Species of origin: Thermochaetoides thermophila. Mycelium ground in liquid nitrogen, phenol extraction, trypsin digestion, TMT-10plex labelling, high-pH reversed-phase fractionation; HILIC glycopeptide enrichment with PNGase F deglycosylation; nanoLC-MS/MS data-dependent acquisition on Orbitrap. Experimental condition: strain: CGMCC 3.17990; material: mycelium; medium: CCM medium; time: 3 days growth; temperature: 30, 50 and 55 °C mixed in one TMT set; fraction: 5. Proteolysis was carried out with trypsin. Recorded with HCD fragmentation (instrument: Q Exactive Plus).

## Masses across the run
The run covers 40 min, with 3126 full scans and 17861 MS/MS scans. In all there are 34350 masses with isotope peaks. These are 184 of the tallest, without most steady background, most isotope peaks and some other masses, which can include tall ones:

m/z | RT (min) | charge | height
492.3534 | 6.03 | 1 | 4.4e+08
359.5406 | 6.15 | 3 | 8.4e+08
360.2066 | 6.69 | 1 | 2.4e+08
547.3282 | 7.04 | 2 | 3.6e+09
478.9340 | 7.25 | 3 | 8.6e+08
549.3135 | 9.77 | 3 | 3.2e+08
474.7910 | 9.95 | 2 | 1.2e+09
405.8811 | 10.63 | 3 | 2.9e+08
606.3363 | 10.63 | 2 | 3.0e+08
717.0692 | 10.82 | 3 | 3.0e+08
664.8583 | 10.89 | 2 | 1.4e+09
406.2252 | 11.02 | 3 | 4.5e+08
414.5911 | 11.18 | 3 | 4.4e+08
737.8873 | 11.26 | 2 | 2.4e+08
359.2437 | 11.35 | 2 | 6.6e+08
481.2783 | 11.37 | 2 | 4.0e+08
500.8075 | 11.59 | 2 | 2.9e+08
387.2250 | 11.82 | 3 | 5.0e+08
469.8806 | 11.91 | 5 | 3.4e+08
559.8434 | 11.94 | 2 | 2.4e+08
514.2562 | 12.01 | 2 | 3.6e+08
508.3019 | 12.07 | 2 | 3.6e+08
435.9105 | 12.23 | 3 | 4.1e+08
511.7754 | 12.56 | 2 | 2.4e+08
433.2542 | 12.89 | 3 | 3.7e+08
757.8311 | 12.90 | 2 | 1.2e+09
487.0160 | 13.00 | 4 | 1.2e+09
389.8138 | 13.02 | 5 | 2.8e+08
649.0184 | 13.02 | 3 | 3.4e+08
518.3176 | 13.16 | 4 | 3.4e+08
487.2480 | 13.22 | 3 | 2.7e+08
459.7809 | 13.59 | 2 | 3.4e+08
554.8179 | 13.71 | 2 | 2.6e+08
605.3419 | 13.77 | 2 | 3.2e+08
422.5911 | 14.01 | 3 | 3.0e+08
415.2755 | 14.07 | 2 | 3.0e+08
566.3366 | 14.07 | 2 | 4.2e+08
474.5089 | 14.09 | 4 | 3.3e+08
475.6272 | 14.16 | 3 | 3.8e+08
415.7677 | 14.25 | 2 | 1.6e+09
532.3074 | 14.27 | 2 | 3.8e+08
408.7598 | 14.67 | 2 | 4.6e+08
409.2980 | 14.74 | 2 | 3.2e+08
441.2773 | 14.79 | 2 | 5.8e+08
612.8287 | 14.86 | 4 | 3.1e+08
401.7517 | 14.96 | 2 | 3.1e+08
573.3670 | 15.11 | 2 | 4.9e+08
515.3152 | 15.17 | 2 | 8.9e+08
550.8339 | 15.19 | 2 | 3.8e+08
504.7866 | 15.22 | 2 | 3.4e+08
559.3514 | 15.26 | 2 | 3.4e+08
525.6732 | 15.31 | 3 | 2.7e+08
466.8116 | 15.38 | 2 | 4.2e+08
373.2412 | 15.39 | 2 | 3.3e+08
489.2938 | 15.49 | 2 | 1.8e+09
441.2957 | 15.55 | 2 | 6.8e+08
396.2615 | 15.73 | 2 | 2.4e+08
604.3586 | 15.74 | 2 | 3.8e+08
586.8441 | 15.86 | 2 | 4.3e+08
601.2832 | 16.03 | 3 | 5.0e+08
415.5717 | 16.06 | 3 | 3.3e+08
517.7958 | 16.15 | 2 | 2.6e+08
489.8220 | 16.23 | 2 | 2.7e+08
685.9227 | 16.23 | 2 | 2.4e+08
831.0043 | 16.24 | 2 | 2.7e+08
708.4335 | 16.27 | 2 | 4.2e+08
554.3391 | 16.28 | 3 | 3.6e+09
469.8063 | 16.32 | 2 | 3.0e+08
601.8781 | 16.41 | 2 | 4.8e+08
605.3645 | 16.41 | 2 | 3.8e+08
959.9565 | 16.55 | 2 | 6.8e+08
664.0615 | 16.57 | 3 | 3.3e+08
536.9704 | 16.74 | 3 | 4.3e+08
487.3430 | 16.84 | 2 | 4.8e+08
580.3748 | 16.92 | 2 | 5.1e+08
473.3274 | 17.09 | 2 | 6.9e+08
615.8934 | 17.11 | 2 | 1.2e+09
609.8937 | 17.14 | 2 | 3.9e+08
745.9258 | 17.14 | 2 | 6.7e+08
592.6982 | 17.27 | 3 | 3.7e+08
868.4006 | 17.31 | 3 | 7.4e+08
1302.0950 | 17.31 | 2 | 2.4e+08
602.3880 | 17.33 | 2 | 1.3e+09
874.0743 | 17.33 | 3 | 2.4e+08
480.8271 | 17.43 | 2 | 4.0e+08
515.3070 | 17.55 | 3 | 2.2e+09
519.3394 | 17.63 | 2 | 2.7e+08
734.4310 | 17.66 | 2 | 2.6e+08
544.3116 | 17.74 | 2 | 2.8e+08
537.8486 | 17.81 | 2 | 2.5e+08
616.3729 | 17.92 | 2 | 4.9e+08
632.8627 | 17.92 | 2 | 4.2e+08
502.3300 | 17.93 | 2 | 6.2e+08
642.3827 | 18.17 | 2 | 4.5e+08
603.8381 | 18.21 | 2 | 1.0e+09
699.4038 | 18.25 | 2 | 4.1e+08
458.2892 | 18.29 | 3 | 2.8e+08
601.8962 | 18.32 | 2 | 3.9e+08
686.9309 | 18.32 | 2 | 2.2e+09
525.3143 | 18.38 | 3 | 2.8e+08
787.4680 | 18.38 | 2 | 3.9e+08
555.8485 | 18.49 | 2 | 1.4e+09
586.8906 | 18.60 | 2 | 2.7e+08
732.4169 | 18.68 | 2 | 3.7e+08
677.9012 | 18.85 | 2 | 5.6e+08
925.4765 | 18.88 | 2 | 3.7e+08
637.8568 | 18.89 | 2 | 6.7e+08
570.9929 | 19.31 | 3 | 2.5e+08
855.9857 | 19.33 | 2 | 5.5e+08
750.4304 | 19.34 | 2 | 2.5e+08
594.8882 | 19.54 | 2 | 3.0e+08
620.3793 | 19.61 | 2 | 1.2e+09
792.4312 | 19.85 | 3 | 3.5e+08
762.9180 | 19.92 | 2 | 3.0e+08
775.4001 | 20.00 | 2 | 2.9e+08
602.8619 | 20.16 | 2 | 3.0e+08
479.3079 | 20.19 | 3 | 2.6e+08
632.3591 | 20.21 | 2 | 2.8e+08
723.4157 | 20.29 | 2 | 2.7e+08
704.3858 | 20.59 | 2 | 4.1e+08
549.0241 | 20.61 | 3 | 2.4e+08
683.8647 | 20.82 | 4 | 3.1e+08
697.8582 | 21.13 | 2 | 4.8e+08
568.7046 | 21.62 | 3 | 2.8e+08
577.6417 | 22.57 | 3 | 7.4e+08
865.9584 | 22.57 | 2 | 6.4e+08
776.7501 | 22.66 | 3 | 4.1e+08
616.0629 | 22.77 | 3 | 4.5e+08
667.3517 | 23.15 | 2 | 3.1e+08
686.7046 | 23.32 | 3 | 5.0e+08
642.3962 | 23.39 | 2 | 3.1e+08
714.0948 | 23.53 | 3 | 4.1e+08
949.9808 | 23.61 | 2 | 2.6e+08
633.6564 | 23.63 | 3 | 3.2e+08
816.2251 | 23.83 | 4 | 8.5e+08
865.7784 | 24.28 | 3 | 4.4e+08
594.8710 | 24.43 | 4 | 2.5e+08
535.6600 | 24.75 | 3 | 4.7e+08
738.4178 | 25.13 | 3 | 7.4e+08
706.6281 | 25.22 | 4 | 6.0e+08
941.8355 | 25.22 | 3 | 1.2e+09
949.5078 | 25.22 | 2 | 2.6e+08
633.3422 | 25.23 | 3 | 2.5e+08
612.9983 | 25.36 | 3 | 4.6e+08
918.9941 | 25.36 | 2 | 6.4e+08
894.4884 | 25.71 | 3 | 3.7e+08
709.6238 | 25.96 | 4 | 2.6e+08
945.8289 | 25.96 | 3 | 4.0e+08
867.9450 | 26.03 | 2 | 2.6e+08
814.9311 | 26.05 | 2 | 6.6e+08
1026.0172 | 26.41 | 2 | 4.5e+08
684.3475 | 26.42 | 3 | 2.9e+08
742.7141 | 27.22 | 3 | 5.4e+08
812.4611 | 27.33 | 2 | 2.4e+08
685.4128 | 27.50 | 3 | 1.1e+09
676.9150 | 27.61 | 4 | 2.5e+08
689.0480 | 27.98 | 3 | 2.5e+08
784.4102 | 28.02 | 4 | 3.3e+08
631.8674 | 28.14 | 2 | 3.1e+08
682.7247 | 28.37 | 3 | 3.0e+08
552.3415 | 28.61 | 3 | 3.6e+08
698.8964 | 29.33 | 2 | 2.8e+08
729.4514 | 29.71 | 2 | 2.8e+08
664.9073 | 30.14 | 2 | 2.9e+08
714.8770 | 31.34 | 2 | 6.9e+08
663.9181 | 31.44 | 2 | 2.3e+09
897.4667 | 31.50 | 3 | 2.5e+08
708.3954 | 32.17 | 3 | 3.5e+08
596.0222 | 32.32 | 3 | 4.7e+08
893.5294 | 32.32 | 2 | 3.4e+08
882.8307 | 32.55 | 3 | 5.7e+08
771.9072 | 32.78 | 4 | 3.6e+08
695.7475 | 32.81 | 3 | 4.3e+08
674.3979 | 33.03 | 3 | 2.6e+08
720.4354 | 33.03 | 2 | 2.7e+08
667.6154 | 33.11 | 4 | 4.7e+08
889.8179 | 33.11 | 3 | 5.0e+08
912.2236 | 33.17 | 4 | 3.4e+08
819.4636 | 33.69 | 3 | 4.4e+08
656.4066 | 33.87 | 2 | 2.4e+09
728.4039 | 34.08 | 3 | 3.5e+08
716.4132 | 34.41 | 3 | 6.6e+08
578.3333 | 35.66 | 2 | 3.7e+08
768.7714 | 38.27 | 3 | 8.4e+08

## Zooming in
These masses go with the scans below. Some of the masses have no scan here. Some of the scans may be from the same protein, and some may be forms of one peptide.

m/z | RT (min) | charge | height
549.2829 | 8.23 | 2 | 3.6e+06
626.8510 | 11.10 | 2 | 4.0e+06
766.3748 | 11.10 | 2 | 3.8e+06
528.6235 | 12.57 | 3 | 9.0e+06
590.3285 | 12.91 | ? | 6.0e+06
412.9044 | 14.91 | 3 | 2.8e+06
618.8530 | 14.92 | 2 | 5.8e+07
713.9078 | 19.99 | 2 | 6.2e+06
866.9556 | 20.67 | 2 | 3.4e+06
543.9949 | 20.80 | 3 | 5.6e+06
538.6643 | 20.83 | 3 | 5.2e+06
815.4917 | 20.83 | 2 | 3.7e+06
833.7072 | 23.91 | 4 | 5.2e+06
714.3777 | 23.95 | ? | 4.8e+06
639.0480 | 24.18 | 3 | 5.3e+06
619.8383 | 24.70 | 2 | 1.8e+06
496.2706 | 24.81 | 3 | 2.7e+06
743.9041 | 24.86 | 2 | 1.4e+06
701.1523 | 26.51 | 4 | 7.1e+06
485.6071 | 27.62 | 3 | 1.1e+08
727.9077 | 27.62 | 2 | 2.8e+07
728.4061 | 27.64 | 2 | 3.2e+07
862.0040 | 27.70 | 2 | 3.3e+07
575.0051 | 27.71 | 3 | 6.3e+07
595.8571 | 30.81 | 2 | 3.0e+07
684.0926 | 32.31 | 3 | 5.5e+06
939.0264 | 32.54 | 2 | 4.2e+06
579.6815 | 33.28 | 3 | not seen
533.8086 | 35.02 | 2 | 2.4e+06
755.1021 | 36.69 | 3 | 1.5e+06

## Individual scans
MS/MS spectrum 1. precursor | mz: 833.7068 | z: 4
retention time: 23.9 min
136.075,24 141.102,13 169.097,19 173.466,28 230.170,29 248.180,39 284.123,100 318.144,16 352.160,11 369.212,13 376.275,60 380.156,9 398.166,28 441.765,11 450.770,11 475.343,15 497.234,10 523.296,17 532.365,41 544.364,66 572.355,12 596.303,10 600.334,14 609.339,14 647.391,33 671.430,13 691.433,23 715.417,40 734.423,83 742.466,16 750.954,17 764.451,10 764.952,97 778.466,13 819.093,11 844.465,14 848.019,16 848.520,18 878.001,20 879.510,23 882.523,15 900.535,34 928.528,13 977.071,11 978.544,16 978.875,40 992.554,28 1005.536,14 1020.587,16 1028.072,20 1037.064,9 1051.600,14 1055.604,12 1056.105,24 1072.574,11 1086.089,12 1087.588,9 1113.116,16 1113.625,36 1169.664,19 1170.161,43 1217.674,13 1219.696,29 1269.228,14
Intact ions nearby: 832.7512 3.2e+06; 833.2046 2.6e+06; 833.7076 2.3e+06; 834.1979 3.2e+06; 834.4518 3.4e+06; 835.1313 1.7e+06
Sequence: (+229.16)-GLEVTDLDK(+229.16)VPETQANGTNGVSN(+0.98)GVK(+229.16) selected as M+1
Conf.: high, 90%
Protein: Methylenetetrahydrofolate reductase-like protein (CTHT_0033700, G0S5U9, Chaetomium thermophilum)
Peak labels:
376.275 y1
475.343 y2
532.365 y3
647.391 y4
734.423 y5
844.465 b6
1072.574 b8
715.417 b9 2+
764.952 b10 2+
878.001 b12 2+
928.528 b13 2+
992.554 b14 2+
1028.072 b15 2+
1087.588 y9-H2O
230.170 tag ion

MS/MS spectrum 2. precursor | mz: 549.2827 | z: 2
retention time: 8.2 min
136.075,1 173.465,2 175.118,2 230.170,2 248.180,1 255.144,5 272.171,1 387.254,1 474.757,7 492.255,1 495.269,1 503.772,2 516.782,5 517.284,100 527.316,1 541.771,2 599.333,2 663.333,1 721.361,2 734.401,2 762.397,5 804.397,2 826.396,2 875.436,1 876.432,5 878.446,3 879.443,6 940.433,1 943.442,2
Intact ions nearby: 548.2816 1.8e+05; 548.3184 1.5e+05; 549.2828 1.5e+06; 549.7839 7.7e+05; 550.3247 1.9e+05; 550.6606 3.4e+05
Sequence: (+229.16)-M(+15.99)QTGYPR
Conf.: high, 90%
Protein: cystathionine gamma-synthase (CTHT_0048260, G0SAY7, Chaetomium thermophilum)
Peak labels:
175.118 y1
272.171 y2
492.255 y4
721.361 y6
663.333 b4
826.396 b5
255.144 y2-NH3
599.333 b4-CH4SO
762.397 b5-CH4SO
517.284 precursor-CH4SO 2+
136.075 imm Y
230.170 tag ion

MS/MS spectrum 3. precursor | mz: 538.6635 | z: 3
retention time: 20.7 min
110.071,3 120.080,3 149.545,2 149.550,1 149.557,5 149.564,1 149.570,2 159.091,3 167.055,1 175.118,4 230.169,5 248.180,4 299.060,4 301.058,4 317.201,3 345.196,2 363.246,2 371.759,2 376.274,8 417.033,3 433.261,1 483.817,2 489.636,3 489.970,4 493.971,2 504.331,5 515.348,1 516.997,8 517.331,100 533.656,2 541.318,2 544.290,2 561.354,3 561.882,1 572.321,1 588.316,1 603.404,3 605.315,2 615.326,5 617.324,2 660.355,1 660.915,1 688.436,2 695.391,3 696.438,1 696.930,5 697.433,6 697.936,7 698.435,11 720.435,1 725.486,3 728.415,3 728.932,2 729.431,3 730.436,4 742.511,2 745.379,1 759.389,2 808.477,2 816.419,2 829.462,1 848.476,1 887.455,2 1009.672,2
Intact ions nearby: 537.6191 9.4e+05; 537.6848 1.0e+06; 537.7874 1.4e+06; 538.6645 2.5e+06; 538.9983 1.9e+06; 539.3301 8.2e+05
Sequence: (+229.16)-DM(+15.99)LPGLPIK(+229.16)R
Conf.: high, 90%
Protein: ATP-dependent RNA helicase (CTHT_0033080, G0S5I5, Chaetomium thermophilum)
Peak labels:
175.118 y1
742.511 y4
371.759 y4 2+
1009.672 y7
561.882 y8 2+
345.196 b1
605.315 b3
759.389 b5
720.435 b9 2+
515.348 y2-NH3
725.486 y4-NH3
363.246 y4-NH3 2+
541.318 b3-CH4SO
695.391 b5-CH4SO
808.477 b6-CH4SO
317.201 a1
517.331 precursor-CH4SO 3+
230.169 tag ion

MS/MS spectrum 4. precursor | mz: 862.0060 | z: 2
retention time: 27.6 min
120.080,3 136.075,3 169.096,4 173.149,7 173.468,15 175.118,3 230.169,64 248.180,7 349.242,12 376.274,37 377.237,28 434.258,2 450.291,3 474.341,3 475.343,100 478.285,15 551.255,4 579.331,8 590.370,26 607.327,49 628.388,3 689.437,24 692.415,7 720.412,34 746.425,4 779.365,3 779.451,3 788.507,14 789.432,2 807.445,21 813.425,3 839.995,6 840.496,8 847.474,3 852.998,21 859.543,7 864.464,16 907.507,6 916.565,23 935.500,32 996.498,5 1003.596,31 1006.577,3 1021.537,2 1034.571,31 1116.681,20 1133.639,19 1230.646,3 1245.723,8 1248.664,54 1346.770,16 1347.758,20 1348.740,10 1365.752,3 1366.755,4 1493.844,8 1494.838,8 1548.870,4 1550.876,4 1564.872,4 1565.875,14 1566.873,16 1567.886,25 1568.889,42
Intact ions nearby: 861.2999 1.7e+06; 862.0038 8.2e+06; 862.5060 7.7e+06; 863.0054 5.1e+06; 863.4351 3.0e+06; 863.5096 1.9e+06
Sequence: (+229.16)-FTELSGAVVDVK(+229.16)
Conf.: very high, 99%
Protein: ATP-dependent RNA helicase (CTHT_0033080, G0S5I5, Chaetomium thermophilum)
Peak labels:
376.274 y1
475.343 y2
590.370 y3
689.437 y4
788.507 y5
859.543 y6
916.565 y7
1003.596 y8
1116.681 y9
1245.723 y10
1346.770 y11
377.237 b1
478.285 b2
607.327 b3
720.412 b4
807.445 b5
864.464 b6
935.500 b7
1034.571 b8
1133.639 b9
1248.664 b10
789.432 b5-H2O
1230.646 b10-H2O
349.242 a1
450.291 a2
579.331 a3
692.415 a4
779.451 a5
907.507 a7
1006.577 a8
852.998 precursor-H2O 2+
120.080 imm F
230.169 tag ion

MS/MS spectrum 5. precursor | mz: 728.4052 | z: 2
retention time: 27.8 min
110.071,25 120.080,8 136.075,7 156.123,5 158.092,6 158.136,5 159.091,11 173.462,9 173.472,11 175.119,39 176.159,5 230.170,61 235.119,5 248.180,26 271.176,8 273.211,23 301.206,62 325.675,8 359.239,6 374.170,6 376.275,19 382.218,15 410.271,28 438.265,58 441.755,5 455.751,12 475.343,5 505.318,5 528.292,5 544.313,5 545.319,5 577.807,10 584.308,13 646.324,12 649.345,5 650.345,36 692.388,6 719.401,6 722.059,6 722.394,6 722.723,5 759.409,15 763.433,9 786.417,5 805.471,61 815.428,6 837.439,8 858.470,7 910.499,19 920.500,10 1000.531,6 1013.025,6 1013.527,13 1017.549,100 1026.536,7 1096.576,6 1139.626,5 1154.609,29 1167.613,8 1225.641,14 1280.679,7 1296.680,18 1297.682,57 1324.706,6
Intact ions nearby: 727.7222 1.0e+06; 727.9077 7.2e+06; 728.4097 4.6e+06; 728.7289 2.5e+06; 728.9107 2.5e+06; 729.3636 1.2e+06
Sequence: (+229.16)-AHPDLFWALR selected as M+1
Conf.: very high, 99%
Protein: FAD-binding PCMH-type domain-containing protein (CTHT_0069200, G0SH96, Chaetomium thermophilum)
Peak labels:
175.119 y1
359.239 y3
545.319 y4
692.388 y5
805.471 y6
920.500 y7
1017.549 y8
1154.609 y9
577.807 y9 2+
301.206 b1
438.265 b2
650.345 b4
763.433 b5
382.218 b5 2+
910.499 b6
455.751 b6 2+
1096.576 b7
1167.613 b8
584.308 b8 2+
158.092 y1-NH3
271.176 y2-NH3
528.292 y4-NH3
1000.531 y8-NH3
273.211 a1
410.271 a2
1139.626 a8
719.401 precursor-NH3 2+
235.119 internal HP
110.071 imm H
120.080 imm F
159.091 imm W
230.170 tag ion

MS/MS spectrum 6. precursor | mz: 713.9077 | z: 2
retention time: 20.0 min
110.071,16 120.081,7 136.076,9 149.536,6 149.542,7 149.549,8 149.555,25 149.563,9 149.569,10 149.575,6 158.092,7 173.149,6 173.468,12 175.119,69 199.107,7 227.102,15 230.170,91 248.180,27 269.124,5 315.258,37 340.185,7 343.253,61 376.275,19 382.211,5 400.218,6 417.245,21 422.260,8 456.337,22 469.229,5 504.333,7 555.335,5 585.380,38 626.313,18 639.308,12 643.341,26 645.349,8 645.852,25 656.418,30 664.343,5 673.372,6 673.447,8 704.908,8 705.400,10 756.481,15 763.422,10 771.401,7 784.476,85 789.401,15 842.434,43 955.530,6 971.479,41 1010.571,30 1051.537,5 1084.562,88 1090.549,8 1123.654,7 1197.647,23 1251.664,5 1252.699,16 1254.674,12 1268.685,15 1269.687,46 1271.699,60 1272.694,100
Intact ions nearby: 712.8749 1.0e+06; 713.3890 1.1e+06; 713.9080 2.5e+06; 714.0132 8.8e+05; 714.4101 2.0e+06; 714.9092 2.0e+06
Sequence: (+229.16)-IIEAQPELER
Conf.: very high, 99%
Protein: ATP-dependent RNA helicase (CTHT_0033080, G0S5I5, Chaetomium thermophilum)
Peak labels:
175.119 y1
417.245 y3
643.341 y5
771.401 y6
842.434 y7
971.479 y8
1084.562 y9
343.253 b1
456.337 b2
585.380 b3
656.418 b4
784.476 b5
1010.571 b7
1123.654 b8
1252.699 b9
158.092 y1-NH3
400.218 y3-NH3
626.313 y5-NH3
315.258 a1
756.481 a5
704.908 precursor-H2O 2+
705.400 precursor-NH3 2+
199.107 internal PE-CO
227.102 internal PE
340.185 internal PEL
469.229 internal PELE
230.170 tag ion

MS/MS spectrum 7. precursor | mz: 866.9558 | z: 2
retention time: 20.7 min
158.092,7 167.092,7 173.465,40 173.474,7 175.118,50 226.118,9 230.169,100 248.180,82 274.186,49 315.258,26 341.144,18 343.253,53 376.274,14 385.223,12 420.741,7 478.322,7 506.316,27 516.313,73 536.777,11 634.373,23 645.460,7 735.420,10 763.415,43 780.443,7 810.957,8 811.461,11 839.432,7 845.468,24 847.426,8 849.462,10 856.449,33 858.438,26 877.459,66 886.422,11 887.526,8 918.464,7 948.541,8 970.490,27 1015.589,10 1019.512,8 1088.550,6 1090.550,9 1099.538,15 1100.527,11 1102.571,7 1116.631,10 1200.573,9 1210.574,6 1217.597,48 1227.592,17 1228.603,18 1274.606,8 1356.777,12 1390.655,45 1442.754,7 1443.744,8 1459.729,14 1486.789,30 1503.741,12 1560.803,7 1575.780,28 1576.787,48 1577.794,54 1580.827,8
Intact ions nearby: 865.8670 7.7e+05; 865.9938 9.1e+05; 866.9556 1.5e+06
Sequence: (+229.16)-LYQENPQDLEVR
Conf.: very high, 99%
Protein: Tetratricopeptide repeat protein 1 (CTHT_0023040, G0S4P3, Chaetomium thermophilum)
Peak labels:
175.118 y1
274.186 y2
516.313 y4
856.449 y7
970.490 y8
1099.538 y9
1227.592 y10
1390.655 y11
343.253 b1
506.316 b2
634.373 b3
763.415 b4
877.459 b5
1102.571 b7
1217.597 b8
1459.729 b10
158.092 y1-NH3
1210.574 y10-NH3
1200.573 b8-NH3
315.258 a1
478.322 a2
735.420 a4
849.462 a5
858.438 precursor-NH3 2+
226.118 internal PQ
341.144 internal ENP
230.169 tag ion
1228.603 y10 iso1

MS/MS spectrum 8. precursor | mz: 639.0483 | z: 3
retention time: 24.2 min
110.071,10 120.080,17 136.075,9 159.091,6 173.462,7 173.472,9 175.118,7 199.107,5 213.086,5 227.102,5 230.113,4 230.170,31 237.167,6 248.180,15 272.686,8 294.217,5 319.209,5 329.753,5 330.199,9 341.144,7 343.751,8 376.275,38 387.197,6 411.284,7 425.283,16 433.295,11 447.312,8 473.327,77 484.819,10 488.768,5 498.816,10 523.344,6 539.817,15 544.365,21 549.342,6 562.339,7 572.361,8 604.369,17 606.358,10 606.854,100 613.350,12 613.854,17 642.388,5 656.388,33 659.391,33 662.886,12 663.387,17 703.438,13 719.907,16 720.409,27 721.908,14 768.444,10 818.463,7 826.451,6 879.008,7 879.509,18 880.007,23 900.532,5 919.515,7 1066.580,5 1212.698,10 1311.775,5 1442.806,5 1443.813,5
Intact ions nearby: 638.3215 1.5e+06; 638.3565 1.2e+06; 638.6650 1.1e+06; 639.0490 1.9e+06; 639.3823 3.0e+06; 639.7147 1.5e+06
Sequence: (+229.16)-K(+229.16)VYFTDVMPK(+229.16)
Conf.: very high, 99%
Protein: Coenzyme A synthetase-like protein (CTHT_0063670, G0SEG5, Chaetomium thermophilum)
Peak labels:
376.275 y1
473.327 y2
237.167 y2 2+
604.369 y3
703.438 y4
818.463 y5
919.515 y6
1066.580 y7
294.217 b1 2+
343.751 b2 2+
425.283 b3 2+
498.816 b4 2+
549.342 b5 2+
1212.698 b6
606.854 b6 2+
1311.775 b7
656.388 b7 2+
1442.806 b8
721.908 b8 2+
120.080 imm F
136.075 imm Y
230.170 tag ion
1443.813 b8 iso1

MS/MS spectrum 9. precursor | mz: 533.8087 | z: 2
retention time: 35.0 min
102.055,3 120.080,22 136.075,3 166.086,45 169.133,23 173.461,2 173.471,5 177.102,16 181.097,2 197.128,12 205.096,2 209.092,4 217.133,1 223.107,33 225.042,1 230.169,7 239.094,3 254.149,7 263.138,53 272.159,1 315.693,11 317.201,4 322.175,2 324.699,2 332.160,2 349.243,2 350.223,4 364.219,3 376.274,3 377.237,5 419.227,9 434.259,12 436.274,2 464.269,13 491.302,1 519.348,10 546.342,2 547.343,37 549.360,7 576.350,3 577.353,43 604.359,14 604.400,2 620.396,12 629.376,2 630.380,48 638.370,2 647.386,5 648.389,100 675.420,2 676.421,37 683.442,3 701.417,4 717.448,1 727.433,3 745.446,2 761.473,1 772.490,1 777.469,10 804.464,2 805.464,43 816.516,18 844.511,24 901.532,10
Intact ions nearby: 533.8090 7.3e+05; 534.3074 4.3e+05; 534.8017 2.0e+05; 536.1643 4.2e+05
Sequence: (+229.16)-FGLTPVGF
Conf.: very high, 99%
Protein: Large ribosomal subunit protein mL38 (CTHT_0028920, G0S7V2, Chaetomium thermophilum)
Peak labels:
166.086 y1
223.107 y2
322.175 y3
419.227 y4
377.237 b1
434.259 b2
547.343 b3
648.389 b4
745.446 b5
844.511 b6
901.532 b7
205.096 y2-H2O
630.380 b4-H2O
727.433 b5-H2O
349.243 a1
519.348 a3
620.396 a4
717.448 a5
816.516 a6
169.133 internal PV-CO
197.128 internal PV
254.149 internal PVG
272.159 internal GLT
120.080 imm F
230.169 tag ion

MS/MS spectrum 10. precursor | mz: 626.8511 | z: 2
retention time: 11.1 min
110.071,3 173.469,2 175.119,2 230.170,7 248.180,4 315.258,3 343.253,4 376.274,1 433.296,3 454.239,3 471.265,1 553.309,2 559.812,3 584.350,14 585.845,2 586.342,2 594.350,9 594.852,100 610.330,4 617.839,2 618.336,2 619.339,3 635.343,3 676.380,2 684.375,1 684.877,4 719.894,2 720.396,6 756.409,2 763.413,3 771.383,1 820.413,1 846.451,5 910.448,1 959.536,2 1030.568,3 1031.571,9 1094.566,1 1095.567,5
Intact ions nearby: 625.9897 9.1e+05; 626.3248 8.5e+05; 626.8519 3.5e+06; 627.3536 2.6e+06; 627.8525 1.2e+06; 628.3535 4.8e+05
Sequence: (+229.16)-LM(+15.99)SNEGK(+229.16)
Conf.: high, 90%
Protein: Mitochondrial carrier protein (CTHT_0007260, G0RYM9, Chaetomium thermophilum)
Peak labels:
376.274 y1
433.296 y2
676.380 y4
763.413 y5
910.448 y6
343.253 b1
846.451 y6-CH4SO
756.409 b5-CH4SO
315.258 a1
594.852 precursor-CH4SO 2+
618.336 precursor-NH3 2+
230.170 tag ion

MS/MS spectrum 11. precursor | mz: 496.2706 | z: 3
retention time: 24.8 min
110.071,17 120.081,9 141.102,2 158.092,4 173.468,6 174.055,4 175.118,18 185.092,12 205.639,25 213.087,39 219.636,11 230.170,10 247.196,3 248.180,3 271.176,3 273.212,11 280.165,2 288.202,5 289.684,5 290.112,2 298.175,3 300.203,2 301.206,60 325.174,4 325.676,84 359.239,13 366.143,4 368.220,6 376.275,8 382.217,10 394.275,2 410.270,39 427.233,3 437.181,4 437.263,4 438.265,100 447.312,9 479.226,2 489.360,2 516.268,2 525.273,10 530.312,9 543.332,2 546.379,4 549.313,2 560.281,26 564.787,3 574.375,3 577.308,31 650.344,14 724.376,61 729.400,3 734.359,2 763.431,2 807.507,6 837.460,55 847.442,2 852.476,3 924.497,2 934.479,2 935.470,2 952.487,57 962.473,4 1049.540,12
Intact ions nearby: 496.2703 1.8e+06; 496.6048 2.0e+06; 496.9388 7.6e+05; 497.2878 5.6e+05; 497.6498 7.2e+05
Sequence: (+229.16)-AHPDLFW(+31.99)ALR
Conf.: high, 90%
Protein: FAD-binding PCMH-type domain-containing protein (CTHT_0069200, G0SH96, Chaetomium thermophilum)
Peak labels:
175.118 y1
288.202 y2
359.239 y3
577.308 y4
724.376 y5
837.460 y6
952.487 y7
1049.540 y8
525.273 y8 2+
301.206 b1
438.265 b2
219.636 b2 2+
650.344 b4
325.676 b4 2+
763.431 b5
382.217 b5 2+
564.787 b7 2+
158.092 y1-NH3
271.176 y2-NH3
560.281 y4-NH3
934.479 y7-H2O
516.268 y8-H2O 2+
273.212 a1
410.270 a2
185.092 internal PD-CO
213.087 internal PD
290.112 internal W(+31.99)A
366.143 internal FW(+31.99)
437.181 internal FW(+31.99)A
479.226 internal LFW(+31.99)
110.071 imm H
120.081 imm F
230.170 tag ion

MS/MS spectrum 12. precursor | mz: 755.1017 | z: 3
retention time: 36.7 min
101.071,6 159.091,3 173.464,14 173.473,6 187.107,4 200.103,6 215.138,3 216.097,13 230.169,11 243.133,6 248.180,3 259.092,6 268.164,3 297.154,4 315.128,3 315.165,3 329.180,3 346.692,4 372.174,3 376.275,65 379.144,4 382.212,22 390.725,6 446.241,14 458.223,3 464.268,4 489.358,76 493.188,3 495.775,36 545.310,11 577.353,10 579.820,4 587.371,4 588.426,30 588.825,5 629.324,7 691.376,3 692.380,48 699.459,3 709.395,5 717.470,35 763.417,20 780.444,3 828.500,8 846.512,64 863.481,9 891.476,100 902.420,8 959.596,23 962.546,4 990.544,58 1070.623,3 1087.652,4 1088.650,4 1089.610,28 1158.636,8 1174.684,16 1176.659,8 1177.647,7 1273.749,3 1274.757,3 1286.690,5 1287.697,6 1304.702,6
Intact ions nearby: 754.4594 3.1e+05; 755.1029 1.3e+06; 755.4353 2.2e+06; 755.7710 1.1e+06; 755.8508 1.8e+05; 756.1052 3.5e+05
Sequence: (+229.16)-SFLDAQVVSQIEEVLK(+229.16)
Conf.: very high, 99%
Protein: CID domain-containing protein (CTHT_0069770, G0SHE8, Chaetomium thermophilum)
Peak labels:
376.275 y1
489.358 y2
588.426 y3
717.470 y4
846.512 y5
959.596 y6
1087.652 y7
1174.684 y8
1273.749 y9
464.268 b2
577.353 b3
692.380 b4
763.417 b5
891.476 b6
990.544 b7
1089.610 b8
1304.702 b10
699.459 y4-H2O
828.500 y5-H2O
1070.623 y7-NH3
1158.636 b9-H2O
1286.690 b10-H2O
863.481 a6
962.546 a7
187.107 internal VS
200.103 internal AQ
215.138 internal IE-CO
216.097 internal SQ
243.133 internal IE
259.092 internal EE
297.154 internal VSQ-H2O
315.128 internal DAQ
315.165 internal VSQ
329.180 internal SQI
372.174 internal IEE
458.223 internal SQIE
101.071 imm Q
230.169 tag ion
1088.650 y7 iso1
1274.757 y9 iso1
1287.697 b10-H2O iso1

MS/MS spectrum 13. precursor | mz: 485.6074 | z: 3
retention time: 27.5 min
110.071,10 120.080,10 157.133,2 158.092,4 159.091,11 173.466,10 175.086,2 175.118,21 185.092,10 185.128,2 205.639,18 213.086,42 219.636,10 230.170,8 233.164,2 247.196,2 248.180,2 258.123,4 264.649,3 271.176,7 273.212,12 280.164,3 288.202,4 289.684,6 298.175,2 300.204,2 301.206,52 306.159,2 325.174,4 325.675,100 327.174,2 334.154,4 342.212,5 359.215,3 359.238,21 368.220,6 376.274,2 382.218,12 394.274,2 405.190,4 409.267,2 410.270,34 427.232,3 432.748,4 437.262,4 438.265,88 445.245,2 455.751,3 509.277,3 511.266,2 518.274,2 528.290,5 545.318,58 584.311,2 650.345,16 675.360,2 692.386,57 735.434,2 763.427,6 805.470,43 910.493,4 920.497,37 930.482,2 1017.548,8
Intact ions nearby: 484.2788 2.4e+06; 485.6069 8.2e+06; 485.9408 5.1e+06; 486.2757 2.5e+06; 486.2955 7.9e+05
Against scan 11, the neutral mass is about 31.99 Da lighter. Shared peaks include scan 11's b2 2+, b4, b4 2+, b5, b5 2+, y1, y2 and y3. Moved by the same mass: that scan's y4 to 545.318, y5 to 692.386, y6 to 805.470, y7 to 920.497, y8 to 1017.548.
Sequence: (+229.16)-AHPDLFWALR
Conf.: very high, 99%
Protein: FAD-binding PCMH-type domain-containing protein (CTHT_0069200, G0SH96, Chaetomium thermophilum)
Peak labels:
175.118 y1
288.202 y2
359.238 y3
545.318 y4
692.386 y5
805.470 y6
920.497 y7
1017.548 y8
509.277 y8 2+
301.206 b1
438.265 b2
219.636 b2 2+
650.345 b4
325.675 b4 2+
763.427 b5
382.218 b5 2+
910.493 b6
455.751 b6 2+
584.311 b8 2+
158.092 y1-NH3
271.176 y2-NH3
342.212 y3-NH3
528.290 y4-NH3
264.649 y4-NH3 2+
675.360 y5-NH3
273.212 a1
410.270 a2
735.434 a5
157.133 internal AL-CO
185.092 internal PD-CO
185.128 internal AL
213.086 internal PD
258.123 internal WA
306.159 internal FW-CO
334.154 internal FW
405.190 internal FWA
518.274 internal LFWA
110.071 imm H
120.080 imm F
159.091 imm W
230.170 tag ion

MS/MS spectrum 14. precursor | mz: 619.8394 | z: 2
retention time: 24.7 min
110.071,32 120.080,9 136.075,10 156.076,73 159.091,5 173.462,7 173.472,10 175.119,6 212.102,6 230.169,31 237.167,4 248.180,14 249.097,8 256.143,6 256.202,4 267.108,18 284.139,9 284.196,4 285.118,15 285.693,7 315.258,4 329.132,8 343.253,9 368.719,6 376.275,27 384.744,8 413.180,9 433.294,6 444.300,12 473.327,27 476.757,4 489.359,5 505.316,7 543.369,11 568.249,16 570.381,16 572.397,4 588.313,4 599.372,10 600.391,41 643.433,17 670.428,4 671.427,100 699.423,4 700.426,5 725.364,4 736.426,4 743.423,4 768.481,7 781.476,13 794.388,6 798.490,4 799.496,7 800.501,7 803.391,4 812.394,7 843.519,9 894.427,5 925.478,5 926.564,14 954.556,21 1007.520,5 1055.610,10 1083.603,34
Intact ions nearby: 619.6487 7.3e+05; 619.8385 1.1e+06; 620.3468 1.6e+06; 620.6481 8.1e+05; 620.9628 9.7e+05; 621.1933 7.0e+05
Sequence: (+229.16)-LTVGAPWEH
Conf.: very high, 99%
Protein: L-glutamate gamma-semialdehyde dehydrogenase (CTHT_0060010, G0SEX2, Chaetomium thermophilum)
Peak labels:
156.076 y1
285.118 y2
568.249 y4
343.253 b1
444.300 b2
543.369 b3
600.391 b4
671.427 b5
768.481 b6
954.556 b7
1083.603 b8
267.108 y2-H2O
315.258 a1
572.397 a4
643.433 a5
926.564 a7
1055.610 a8
256.143 internal PW-CO
284.139 internal PW
413.180 internal PWE
110.071 imm H
159.091 imm W
230.169 tag ion

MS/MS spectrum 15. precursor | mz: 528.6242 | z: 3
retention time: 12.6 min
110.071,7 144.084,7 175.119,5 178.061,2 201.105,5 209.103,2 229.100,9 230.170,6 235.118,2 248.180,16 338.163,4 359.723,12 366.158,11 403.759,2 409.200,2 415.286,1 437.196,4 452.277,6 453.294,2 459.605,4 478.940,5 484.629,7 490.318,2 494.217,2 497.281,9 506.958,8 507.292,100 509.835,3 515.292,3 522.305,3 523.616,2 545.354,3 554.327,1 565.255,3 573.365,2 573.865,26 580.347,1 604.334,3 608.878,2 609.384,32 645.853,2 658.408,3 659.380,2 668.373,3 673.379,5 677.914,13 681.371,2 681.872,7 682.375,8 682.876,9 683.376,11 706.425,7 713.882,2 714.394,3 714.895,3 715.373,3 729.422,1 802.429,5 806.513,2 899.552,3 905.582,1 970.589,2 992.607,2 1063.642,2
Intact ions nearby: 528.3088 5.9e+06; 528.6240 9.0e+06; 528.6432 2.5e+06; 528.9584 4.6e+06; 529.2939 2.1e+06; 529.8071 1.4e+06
Sequence: (+229.16)-M(+15.99)QVFDK(+229.16)GER
Conf.: high, 90%
Protein: Large ribosomal subunit protein mL38 (CTHT_0028920, G0S7V2, Chaetomium thermophilum)
Peak labels:
175.119 y1
359.723 y4 2+
604.334 b3
802.429 b5-CH4SO
507.292 precursor-CH4SO 3+
230.170 tag ion

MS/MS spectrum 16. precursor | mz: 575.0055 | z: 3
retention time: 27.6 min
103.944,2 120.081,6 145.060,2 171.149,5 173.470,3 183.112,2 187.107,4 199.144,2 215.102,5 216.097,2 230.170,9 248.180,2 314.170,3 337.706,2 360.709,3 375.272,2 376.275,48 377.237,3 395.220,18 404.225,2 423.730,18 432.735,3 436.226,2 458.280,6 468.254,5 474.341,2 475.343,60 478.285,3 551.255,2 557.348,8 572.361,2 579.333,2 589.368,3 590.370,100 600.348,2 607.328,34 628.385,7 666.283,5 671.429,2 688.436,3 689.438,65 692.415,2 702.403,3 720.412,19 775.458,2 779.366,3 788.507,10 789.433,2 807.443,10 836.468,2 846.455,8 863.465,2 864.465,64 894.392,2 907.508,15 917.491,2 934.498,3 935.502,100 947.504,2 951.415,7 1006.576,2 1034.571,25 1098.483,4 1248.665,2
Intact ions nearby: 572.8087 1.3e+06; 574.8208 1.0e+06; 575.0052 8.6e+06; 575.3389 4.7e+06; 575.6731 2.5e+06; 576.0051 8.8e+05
The same neutral mass as scan 4, at another charge and at about the same time. Shared peaks include scan 4's b7, b8, b10, y1, y2, y3, y4 and y5.
Sequence: (+229.16)-FTELSGAVVDVK(+229.16)
Conf.: very high, 99%
Protein: ATP-dependent RNA helicase (CTHT_0033080, G0S5I5, Chaetomium thermophilum)
Peak labels:
376.275 y1
475.343 y2
590.370 y3
689.438 y4
788.507 y5
377.237 b1
478.285 b2
607.328 b3
720.412 b4
807.443 b5
864.465 b6
935.502 b7
1034.571 b8
1248.665 b10
572.361 y3-H2O
671.429 y4-H2O
702.403 b4-H2O
789.433 b5-H2O
846.455 b6-H2O
917.491 b7-H2O
579.333 a3
692.415 a4
836.468 a6
907.508 a7
1006.576 a8
145.060 internal SG
171.149 internal VV-CO
187.107 internal VD-CO
199.144 internal VV
215.102 internal VD
216.097 internal SGA
314.170 internal VVD
120.081 imm F
230.170 tag ion

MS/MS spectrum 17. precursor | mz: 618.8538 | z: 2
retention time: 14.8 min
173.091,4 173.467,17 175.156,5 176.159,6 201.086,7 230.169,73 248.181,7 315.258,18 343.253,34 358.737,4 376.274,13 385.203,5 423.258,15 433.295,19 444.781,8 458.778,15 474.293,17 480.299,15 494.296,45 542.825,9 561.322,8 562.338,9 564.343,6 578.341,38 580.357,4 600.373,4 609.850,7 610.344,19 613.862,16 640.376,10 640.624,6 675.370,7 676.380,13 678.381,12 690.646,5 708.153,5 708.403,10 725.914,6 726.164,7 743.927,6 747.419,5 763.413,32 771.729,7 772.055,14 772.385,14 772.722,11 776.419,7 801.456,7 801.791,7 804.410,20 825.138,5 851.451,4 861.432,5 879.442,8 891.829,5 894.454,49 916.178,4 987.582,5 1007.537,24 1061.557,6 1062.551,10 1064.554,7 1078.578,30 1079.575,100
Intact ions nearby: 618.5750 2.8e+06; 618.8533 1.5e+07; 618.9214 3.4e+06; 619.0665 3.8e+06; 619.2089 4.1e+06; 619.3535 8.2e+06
Relative to scan 10, this peptide measures about 15.99 Da lighter. The peaks in common include scan 10's b1, y1, y2, y4 and y5. Shifted by that mass: that scan's y6 to 894.454.
Sequence: (+229.16)-LMSNEGK(+229.16)
Conf.: very high, 99%
Protein: Mitochondrial carrier protein (CTHT_0007260, G0RYM9, Chaetomium thermophilum)
Peak labels:
376.274 y1
433.295 y2
562.338 y3
676.380 y4
763.413 y5
894.454 y6
343.253 b1
474.293 b2
561.322 b3
675.370 b4
804.410 b5
861.432 b6
315.258 a1
776.419 a5
609.850 precursor-H2O 2+
610.344 precursor-NH3 2+
230.169 tag ion

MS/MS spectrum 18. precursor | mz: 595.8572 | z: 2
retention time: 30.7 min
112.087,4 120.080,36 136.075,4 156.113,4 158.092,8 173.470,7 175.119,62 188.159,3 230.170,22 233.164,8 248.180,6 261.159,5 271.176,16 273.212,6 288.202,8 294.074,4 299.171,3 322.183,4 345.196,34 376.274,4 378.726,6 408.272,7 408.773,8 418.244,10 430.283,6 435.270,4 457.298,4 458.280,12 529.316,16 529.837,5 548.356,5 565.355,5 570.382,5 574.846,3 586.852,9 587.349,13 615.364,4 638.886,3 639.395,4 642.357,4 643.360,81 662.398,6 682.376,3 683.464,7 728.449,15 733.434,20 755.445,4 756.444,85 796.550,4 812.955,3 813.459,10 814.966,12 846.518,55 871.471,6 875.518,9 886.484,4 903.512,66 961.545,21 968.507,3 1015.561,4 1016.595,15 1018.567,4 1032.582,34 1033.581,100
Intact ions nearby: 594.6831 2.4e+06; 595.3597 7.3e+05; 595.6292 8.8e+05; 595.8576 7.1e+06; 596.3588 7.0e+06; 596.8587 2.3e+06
Sequence: (+229.16)-DIANLFIR
Conf.: very high, 99%
Protein: Methylenetetrahydrofolate reductase-like protein (CTHT_0033700, G0S5U9, Chaetomium thermophilum)
Peak labels:
175.119 y1
288.202 y2
435.270 y3
548.356 y4
662.398 y5
733.434 y6
846.518 y7
345.196 b1
458.280 b2
529.316 b3
643.360 b4
756.444 b5
903.512 b6
1016.595 b7
158.092 y1-NH3
271.176 y2-NH3
418.244 y3-NH3
886.484 b6-NH3
430.283 a2
615.364 a4
728.449 a5
875.518 a6
586.852 precursor-H2O 2+
587.349 precursor-NH3 2+
233.164 internal LF-CO
261.159 internal LF
299.171 internal IAN
112.087 imm R-NH3
120.080 imm F
230.170 tag ion

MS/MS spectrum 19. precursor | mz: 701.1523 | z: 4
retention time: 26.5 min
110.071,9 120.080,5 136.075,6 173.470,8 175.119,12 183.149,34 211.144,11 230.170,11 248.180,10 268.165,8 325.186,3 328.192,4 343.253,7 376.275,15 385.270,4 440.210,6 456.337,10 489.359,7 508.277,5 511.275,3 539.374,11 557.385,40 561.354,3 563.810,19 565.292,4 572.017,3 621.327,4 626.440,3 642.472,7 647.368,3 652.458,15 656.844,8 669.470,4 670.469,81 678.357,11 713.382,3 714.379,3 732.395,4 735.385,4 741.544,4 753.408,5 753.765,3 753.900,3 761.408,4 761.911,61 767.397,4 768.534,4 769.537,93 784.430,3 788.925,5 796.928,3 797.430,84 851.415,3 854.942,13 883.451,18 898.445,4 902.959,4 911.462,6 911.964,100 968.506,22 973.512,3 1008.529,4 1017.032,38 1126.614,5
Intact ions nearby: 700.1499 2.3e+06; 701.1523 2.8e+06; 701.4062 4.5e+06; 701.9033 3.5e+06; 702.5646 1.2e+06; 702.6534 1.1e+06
Sequence: (+229.16)-LITIVPIGGN(+0.98)APLADK(+229.16)EEAQHR
Conf.: very high, 99%
Protein: FAD-binding PCMH-type domain-containing protein (CTHT_0069200, G0SH96, Chaetomium thermophilum)
Peak labels:
175.119 y1
511.275 y4
1126.614 y7
563.810 y7 2+
621.327 y8 2+
656.844 y9 2+
713.382 y10 2+
761.911 y11 2+
508.277 y11 3+
797.430 y12 2+
854.942 y13 2+
883.451 y14 2+
911.964 y15 2+
968.506 y16 2+
1017.032 y17 2+
678.357 y17 3+
343.253 b1
456.337 b2
557.385 b3
670.469 b4
769.537 b5
902.959 y15-H2O 2+
539.374 b3-H2O
652.458 b4-H2O
642.472 a4
741.544 a5
183.149 internal PI-CO
211.144 internal PI
268.165 internal PIG
325.186 internal PIGG
440.210 internal PIGGN(+0.98)
110.071 imm H
230.170 tag ion

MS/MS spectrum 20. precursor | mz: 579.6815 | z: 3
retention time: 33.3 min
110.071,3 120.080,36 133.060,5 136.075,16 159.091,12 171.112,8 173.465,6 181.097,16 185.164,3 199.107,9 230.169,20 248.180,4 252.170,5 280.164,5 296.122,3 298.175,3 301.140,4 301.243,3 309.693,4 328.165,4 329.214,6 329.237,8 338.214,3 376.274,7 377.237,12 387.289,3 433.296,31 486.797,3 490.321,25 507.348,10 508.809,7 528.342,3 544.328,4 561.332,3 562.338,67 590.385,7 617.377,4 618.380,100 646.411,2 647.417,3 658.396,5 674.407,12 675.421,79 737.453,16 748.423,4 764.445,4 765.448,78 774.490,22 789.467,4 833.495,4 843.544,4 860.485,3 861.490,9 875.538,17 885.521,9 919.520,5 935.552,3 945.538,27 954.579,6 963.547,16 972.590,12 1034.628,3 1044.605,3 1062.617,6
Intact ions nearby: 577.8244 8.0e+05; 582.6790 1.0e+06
Sequence: (+229.16)-FLQFPTVLE(+57.02)K(+229.16)
Conf.: high, 90%
Protein: Arsenite translocating ATPase-like protein (CTHT_0061710, G0SFE0, Chaetomium thermophilum)
Peak labels:
376.274 y1
562.338 y2
675.421 y3
338.214 y3 2+
774.490 y4
875.538 y5
972.590 y6
486.797 y6 2+
377.237 b1
490.321 b2
618.380 b3
765.448 b4
963.547 b6
1062.617 b7
544.328 y2-H2O
658.396 y3-NH3
954.579 y6-H2O
748.423 b4-NH3
945.538 b6-H2O
1044.605 b7-H2O
590.385 a3
737.453 a4
935.552 a6
171.112 internal PT-CO
181.097 internal PT-H2O
199.107 internal PT
280.164 internal PTV-H2O
298.175 internal PTV
120.080 imm F
230.169 tag ion

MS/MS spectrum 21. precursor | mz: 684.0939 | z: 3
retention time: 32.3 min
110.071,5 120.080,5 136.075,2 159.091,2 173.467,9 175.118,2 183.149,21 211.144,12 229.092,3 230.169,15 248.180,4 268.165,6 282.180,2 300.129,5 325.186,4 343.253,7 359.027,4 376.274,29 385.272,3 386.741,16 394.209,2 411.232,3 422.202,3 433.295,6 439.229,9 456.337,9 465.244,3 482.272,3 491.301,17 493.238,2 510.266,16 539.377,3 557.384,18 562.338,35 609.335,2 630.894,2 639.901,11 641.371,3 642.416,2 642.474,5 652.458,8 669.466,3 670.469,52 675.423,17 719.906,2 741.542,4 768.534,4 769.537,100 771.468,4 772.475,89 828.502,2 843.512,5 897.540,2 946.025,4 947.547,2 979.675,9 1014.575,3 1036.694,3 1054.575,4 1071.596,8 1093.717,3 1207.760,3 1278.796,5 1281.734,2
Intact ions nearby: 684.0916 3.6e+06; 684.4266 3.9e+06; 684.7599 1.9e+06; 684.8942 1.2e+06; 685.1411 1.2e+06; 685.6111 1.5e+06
Compared with scan 19, the neutral mass is about 751.32 Da lighter. The peaks in common include that scan's b1, b2, b3, b4 and b5. Shifted by that mass, divided by the ion's charge: scan 19's y17 2+ to 641.371 (y11 2+ here).
Sequence: (+229.16)-LITIVPIGGNAPLADK(+229.16)
Conf.: very high, 99%
Protein: FAD-binding PCMH-type domain-containing protein (CTHT_0069200, G0SH96, Chaetomium thermophilum)
Peak labels:
376.274 y1
491.301 y2
562.338 y3
675.423 y4
772.475 y5
386.741 y5 2+
843.512 y6
1014.575 y8
1071.596 y9
1281.734 y11
641.371 y11 2+
343.253 b1
456.337 b2
557.384 b3
670.469 b4
769.537 b5
979.675 b7
1036.694 b8
1093.717 b9
1207.760 b10
1278.796 b11
1054.575 y9-NH3
539.377 b3-H2O
652.458 b4-H2O
642.474 a4
741.542 a5
183.149 internal PI-CO
211.144 internal PI
229.092 internal GGN
268.165 internal PIG
282.180 internal APL
300.129 internal GGNA
325.186 internal PIGG
439.229 internal PIGGN
510.266 internal PIGGNA
230.169 tag ion

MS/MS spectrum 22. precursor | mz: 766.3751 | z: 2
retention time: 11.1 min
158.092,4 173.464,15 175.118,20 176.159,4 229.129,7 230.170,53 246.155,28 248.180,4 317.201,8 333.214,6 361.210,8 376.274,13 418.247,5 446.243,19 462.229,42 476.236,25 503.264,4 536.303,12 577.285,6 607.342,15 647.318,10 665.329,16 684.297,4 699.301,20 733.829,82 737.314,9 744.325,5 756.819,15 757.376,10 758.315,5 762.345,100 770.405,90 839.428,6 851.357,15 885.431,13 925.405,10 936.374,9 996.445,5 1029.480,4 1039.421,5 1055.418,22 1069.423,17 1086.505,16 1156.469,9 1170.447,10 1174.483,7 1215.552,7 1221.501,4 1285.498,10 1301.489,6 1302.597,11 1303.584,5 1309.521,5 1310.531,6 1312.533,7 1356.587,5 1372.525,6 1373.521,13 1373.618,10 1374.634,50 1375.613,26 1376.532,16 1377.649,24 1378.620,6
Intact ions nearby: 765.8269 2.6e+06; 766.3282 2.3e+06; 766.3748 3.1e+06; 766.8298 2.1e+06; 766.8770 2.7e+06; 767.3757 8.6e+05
Sequence: (+229.16)-SEGGSN(+0.98)YAC(+57.02)K(+229.16)
Conf.: very high, 99%
Protein: FAD-binding PCMH-type domain-containing protein (CTHT_0069200, G0SH96, Chaetomium thermophilum)
Peak labels:
376.274 y1
536.303 y2
607.342 y3
770.405 y4
885.431 y5
1029.480 y7
1086.505 y8
1215.552 y9
317.201 b1
446.243 b2
503.264 b3
647.318 b5
762.345 b6
925.405 b7
996.445 b8
1156.469 b9
418.247 a2
757.376 precursor-H2O 2+
230.170 tag ion

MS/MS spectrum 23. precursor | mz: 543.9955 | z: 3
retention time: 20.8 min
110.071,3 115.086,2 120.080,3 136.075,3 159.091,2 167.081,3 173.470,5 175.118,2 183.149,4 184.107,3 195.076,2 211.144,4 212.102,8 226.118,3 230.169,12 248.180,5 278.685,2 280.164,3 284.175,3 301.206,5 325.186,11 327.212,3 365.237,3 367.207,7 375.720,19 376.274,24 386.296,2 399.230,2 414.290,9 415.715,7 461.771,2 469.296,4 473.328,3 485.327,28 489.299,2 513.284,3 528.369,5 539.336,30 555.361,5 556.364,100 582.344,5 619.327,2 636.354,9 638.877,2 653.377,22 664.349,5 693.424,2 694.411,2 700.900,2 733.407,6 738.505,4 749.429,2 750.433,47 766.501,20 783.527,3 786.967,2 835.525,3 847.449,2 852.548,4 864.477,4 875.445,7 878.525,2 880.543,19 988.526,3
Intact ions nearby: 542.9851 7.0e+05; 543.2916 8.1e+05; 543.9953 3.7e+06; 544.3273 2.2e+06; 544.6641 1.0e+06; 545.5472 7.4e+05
Sequence: (+229.16)-AIAAPLNPNYK(+229.16)
Conf.: very high, 99%
Protein: Coenzyme A synthetase-like protein (CTHT_0063670, G0SEG5, Chaetomium thermophilum)
Peak labels:
376.274 y1
539.336 y2
653.377 y3
750.433 y4
375.720 y4 2+
864.477 y5
301.206 b1
414.290 b2
485.327 b3
556.364 b4
766.501 b6
880.543 b7
636.354 y3-NH3
733.407 y4-NH3
367.207 y4-NH3 2+
847.449 y5-NH3
386.296 a2
528.369 a4
738.505 a6
852.548 a7
183.149 internal PL-CO
184.107 internal NP-CO
211.144 internal PL
212.102 internal NP
325.186 internal PLN
136.075 imm Y
230.169 tag ion

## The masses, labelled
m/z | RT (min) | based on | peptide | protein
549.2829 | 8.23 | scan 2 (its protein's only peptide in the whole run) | (+229.16)-M(+15.99)QTGYPR | cystathionine gamma-synthase (G0SAY7) (rests on one peptide)
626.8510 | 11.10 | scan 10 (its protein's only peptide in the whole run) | (+229.16)-LM(+15.99)SNEGK(+229.16) | Mitochondrial carrier protein (G0RYM9) (rests on one peptide)
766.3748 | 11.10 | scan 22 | (+229.16)-SEGGSN(+0.98)YAC(+57.02)K(+229.16) | FAD-binding PCMH-type domain-containing protein (G0SH96)
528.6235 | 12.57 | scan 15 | (+229.16)-M(+15.99)QVFDK(+229.16)GER | Large ribosomal subunit protein mL38 (G0S7V2)
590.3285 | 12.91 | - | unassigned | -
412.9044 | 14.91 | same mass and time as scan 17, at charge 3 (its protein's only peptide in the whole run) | (+229.16)-LMSNEGK(+229.16) | Mitochondrial carrier protein (G0RYM9) (rests on one peptide)
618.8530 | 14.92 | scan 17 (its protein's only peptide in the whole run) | (+229.16)-LMSNEGK(+229.16) | Mitochondrial carrier protein (G0RYM9) (rests on one peptide)
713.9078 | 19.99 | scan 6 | (+229.16)-IIEAQPELER | ATP-dependent RNA helicase (G0S5I5)
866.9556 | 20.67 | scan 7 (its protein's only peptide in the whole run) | (+229.16)-LYQENPQDLEVR | Tetratricopeptide repeat protein 1 (G0S4P3) (rests on one peptide)
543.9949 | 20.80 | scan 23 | (+229.16)-AIAAPLNPNYK(+229.16) | Coenzyme A synthetase-like protein (G0SEG5)
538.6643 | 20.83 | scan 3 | (+229.16)-DM(+15.99)LPGLPIK(+229.16)R | ATP-dependent RNA helicase (G0S5I5)
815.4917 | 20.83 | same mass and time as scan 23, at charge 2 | (+229.16)-AIAAPLNPNYK(+229.16) | Coenzyme A synthetase-like protein (G0SEG5)
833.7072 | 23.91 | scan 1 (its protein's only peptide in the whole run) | (+229.16)-GLEVTDLDK(+229.16)VPETQANGTNGVSN(+0.98)GVK(+229.16) selected as M+1 | Methylenetetrahydrofolate reductase-like protein (G0S5U9) (rests on one peptide)
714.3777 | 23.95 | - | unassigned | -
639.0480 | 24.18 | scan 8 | (+229.16)-K(+229.16)VYFTDVMPK(+229.16) | Coenzyme A synthetase-like protein (G0SEG5)
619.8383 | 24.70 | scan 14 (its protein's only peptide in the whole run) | (+229.16)-LTVGAPWEH | L-glutamate gamma-semialdehyde dehydrogenase (G0SEX2) (rests on one peptide)
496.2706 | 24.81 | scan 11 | (+229.16)-AHPDLFW(+31.99)ALR | FAD-binding PCMH-type domain-containing protein (G0SH96)
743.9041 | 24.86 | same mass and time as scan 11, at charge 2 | (+229.16)-AHPDLFW(+31.99)ALR | FAD-binding PCMH-type domain-containing protein (G0SH96)
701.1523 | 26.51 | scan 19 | (+229.16)-LITIVPIGGN(+0.98)APLADK(+229.16)EEAQHR | FAD-binding PCMH-type domain-containing protein (G0SH96)
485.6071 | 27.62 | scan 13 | (+229.16)-AHPDLFWALR | FAD-binding PCMH-type domain-containing protein (G0SH96)
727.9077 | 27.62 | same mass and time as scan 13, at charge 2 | (+229.16)-AHPDLFWALR | FAD-binding PCMH-type domain-containing protein (G0SH96)
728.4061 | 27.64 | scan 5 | (+229.16)-AHPDLFWALR selected as M+1 | FAD-binding PCMH-type domain-containing protein (G0SH96)
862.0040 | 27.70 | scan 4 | (+229.16)-FTELSGAVVDVK(+229.16) | ATP-dependent RNA helicase (G0S5I5)
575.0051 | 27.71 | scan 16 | (+229.16)-FTELSGAVVDVK(+229.16) | ATP-dependent RNA helicase (G0S5I5)
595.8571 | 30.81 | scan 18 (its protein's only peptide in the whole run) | (+229.16)-DIANLFIR | Methylenetetrahydrofolate reductase-like protein (G0S5U9) (rests on one peptide)
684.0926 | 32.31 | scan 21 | (+229.16)-LITIVPIGGNAPLADK(+229.16) | FAD-binding PCMH-type domain-containing protein (G0SH96)
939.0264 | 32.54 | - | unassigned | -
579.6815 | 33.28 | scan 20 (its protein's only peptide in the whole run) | (+229.16)-FLQFPTVLE(+57.02)K(+229.16) | Arsenite translocating ATPase-like protein (G0SFE0) (rests on one peptide)
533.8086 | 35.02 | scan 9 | (+229.16)-FGLTPVGF | Large ribosomal subunit protein mL38 (G0S7V2)
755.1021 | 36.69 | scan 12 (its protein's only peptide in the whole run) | (+229.16)-SFLDAQVVSQIEEVLK(+229.16) | CID domain-containing protein (G0SHE8) (rests on one peptide)

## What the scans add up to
- Scans 1 and 18: 2 peptides of Methylenetetrahydrofolate reductase-like protein (CTHT_0033700, G0S5U9, Chaetomium thermophilum). These scans cover residues 384-391 and 583-608 of its 614 residues.
- Scans 3, 4, 6 and 16: 3 peptides of ATP-dependent RNA helicase (CTHT_0033080, G0S5I5, Chaetomium thermophilum). These scans cover residues 140-149 and 471-492 of its 632 residues.
- Scans 5, 11, 13, 19, 21 and 22: 4 peptides of FAD-binding PCMH-type domain-containing protein (CTHT_0069200, G0SH96, Chaetomium thermophilum). These scans cover residues 38-47, 296-305 and 503-524 of its 603 residues.
- Scans 8 and 23: 2 peptides of Coenzyme A synthetase-like protein (CTHT_0063670, G0SEG5, Chaetomium thermophilum). These scans cover residues 76-86 and 481-490 of its 514 residues.
- Scans 9 and 15: 2 peptides of Large ribosomal subunit protein mL38 (CTHT_0028920, G0S7V2, Chaetomium thermophilum). These scans cover residues 280-288 and 421-428 of its 499 residues.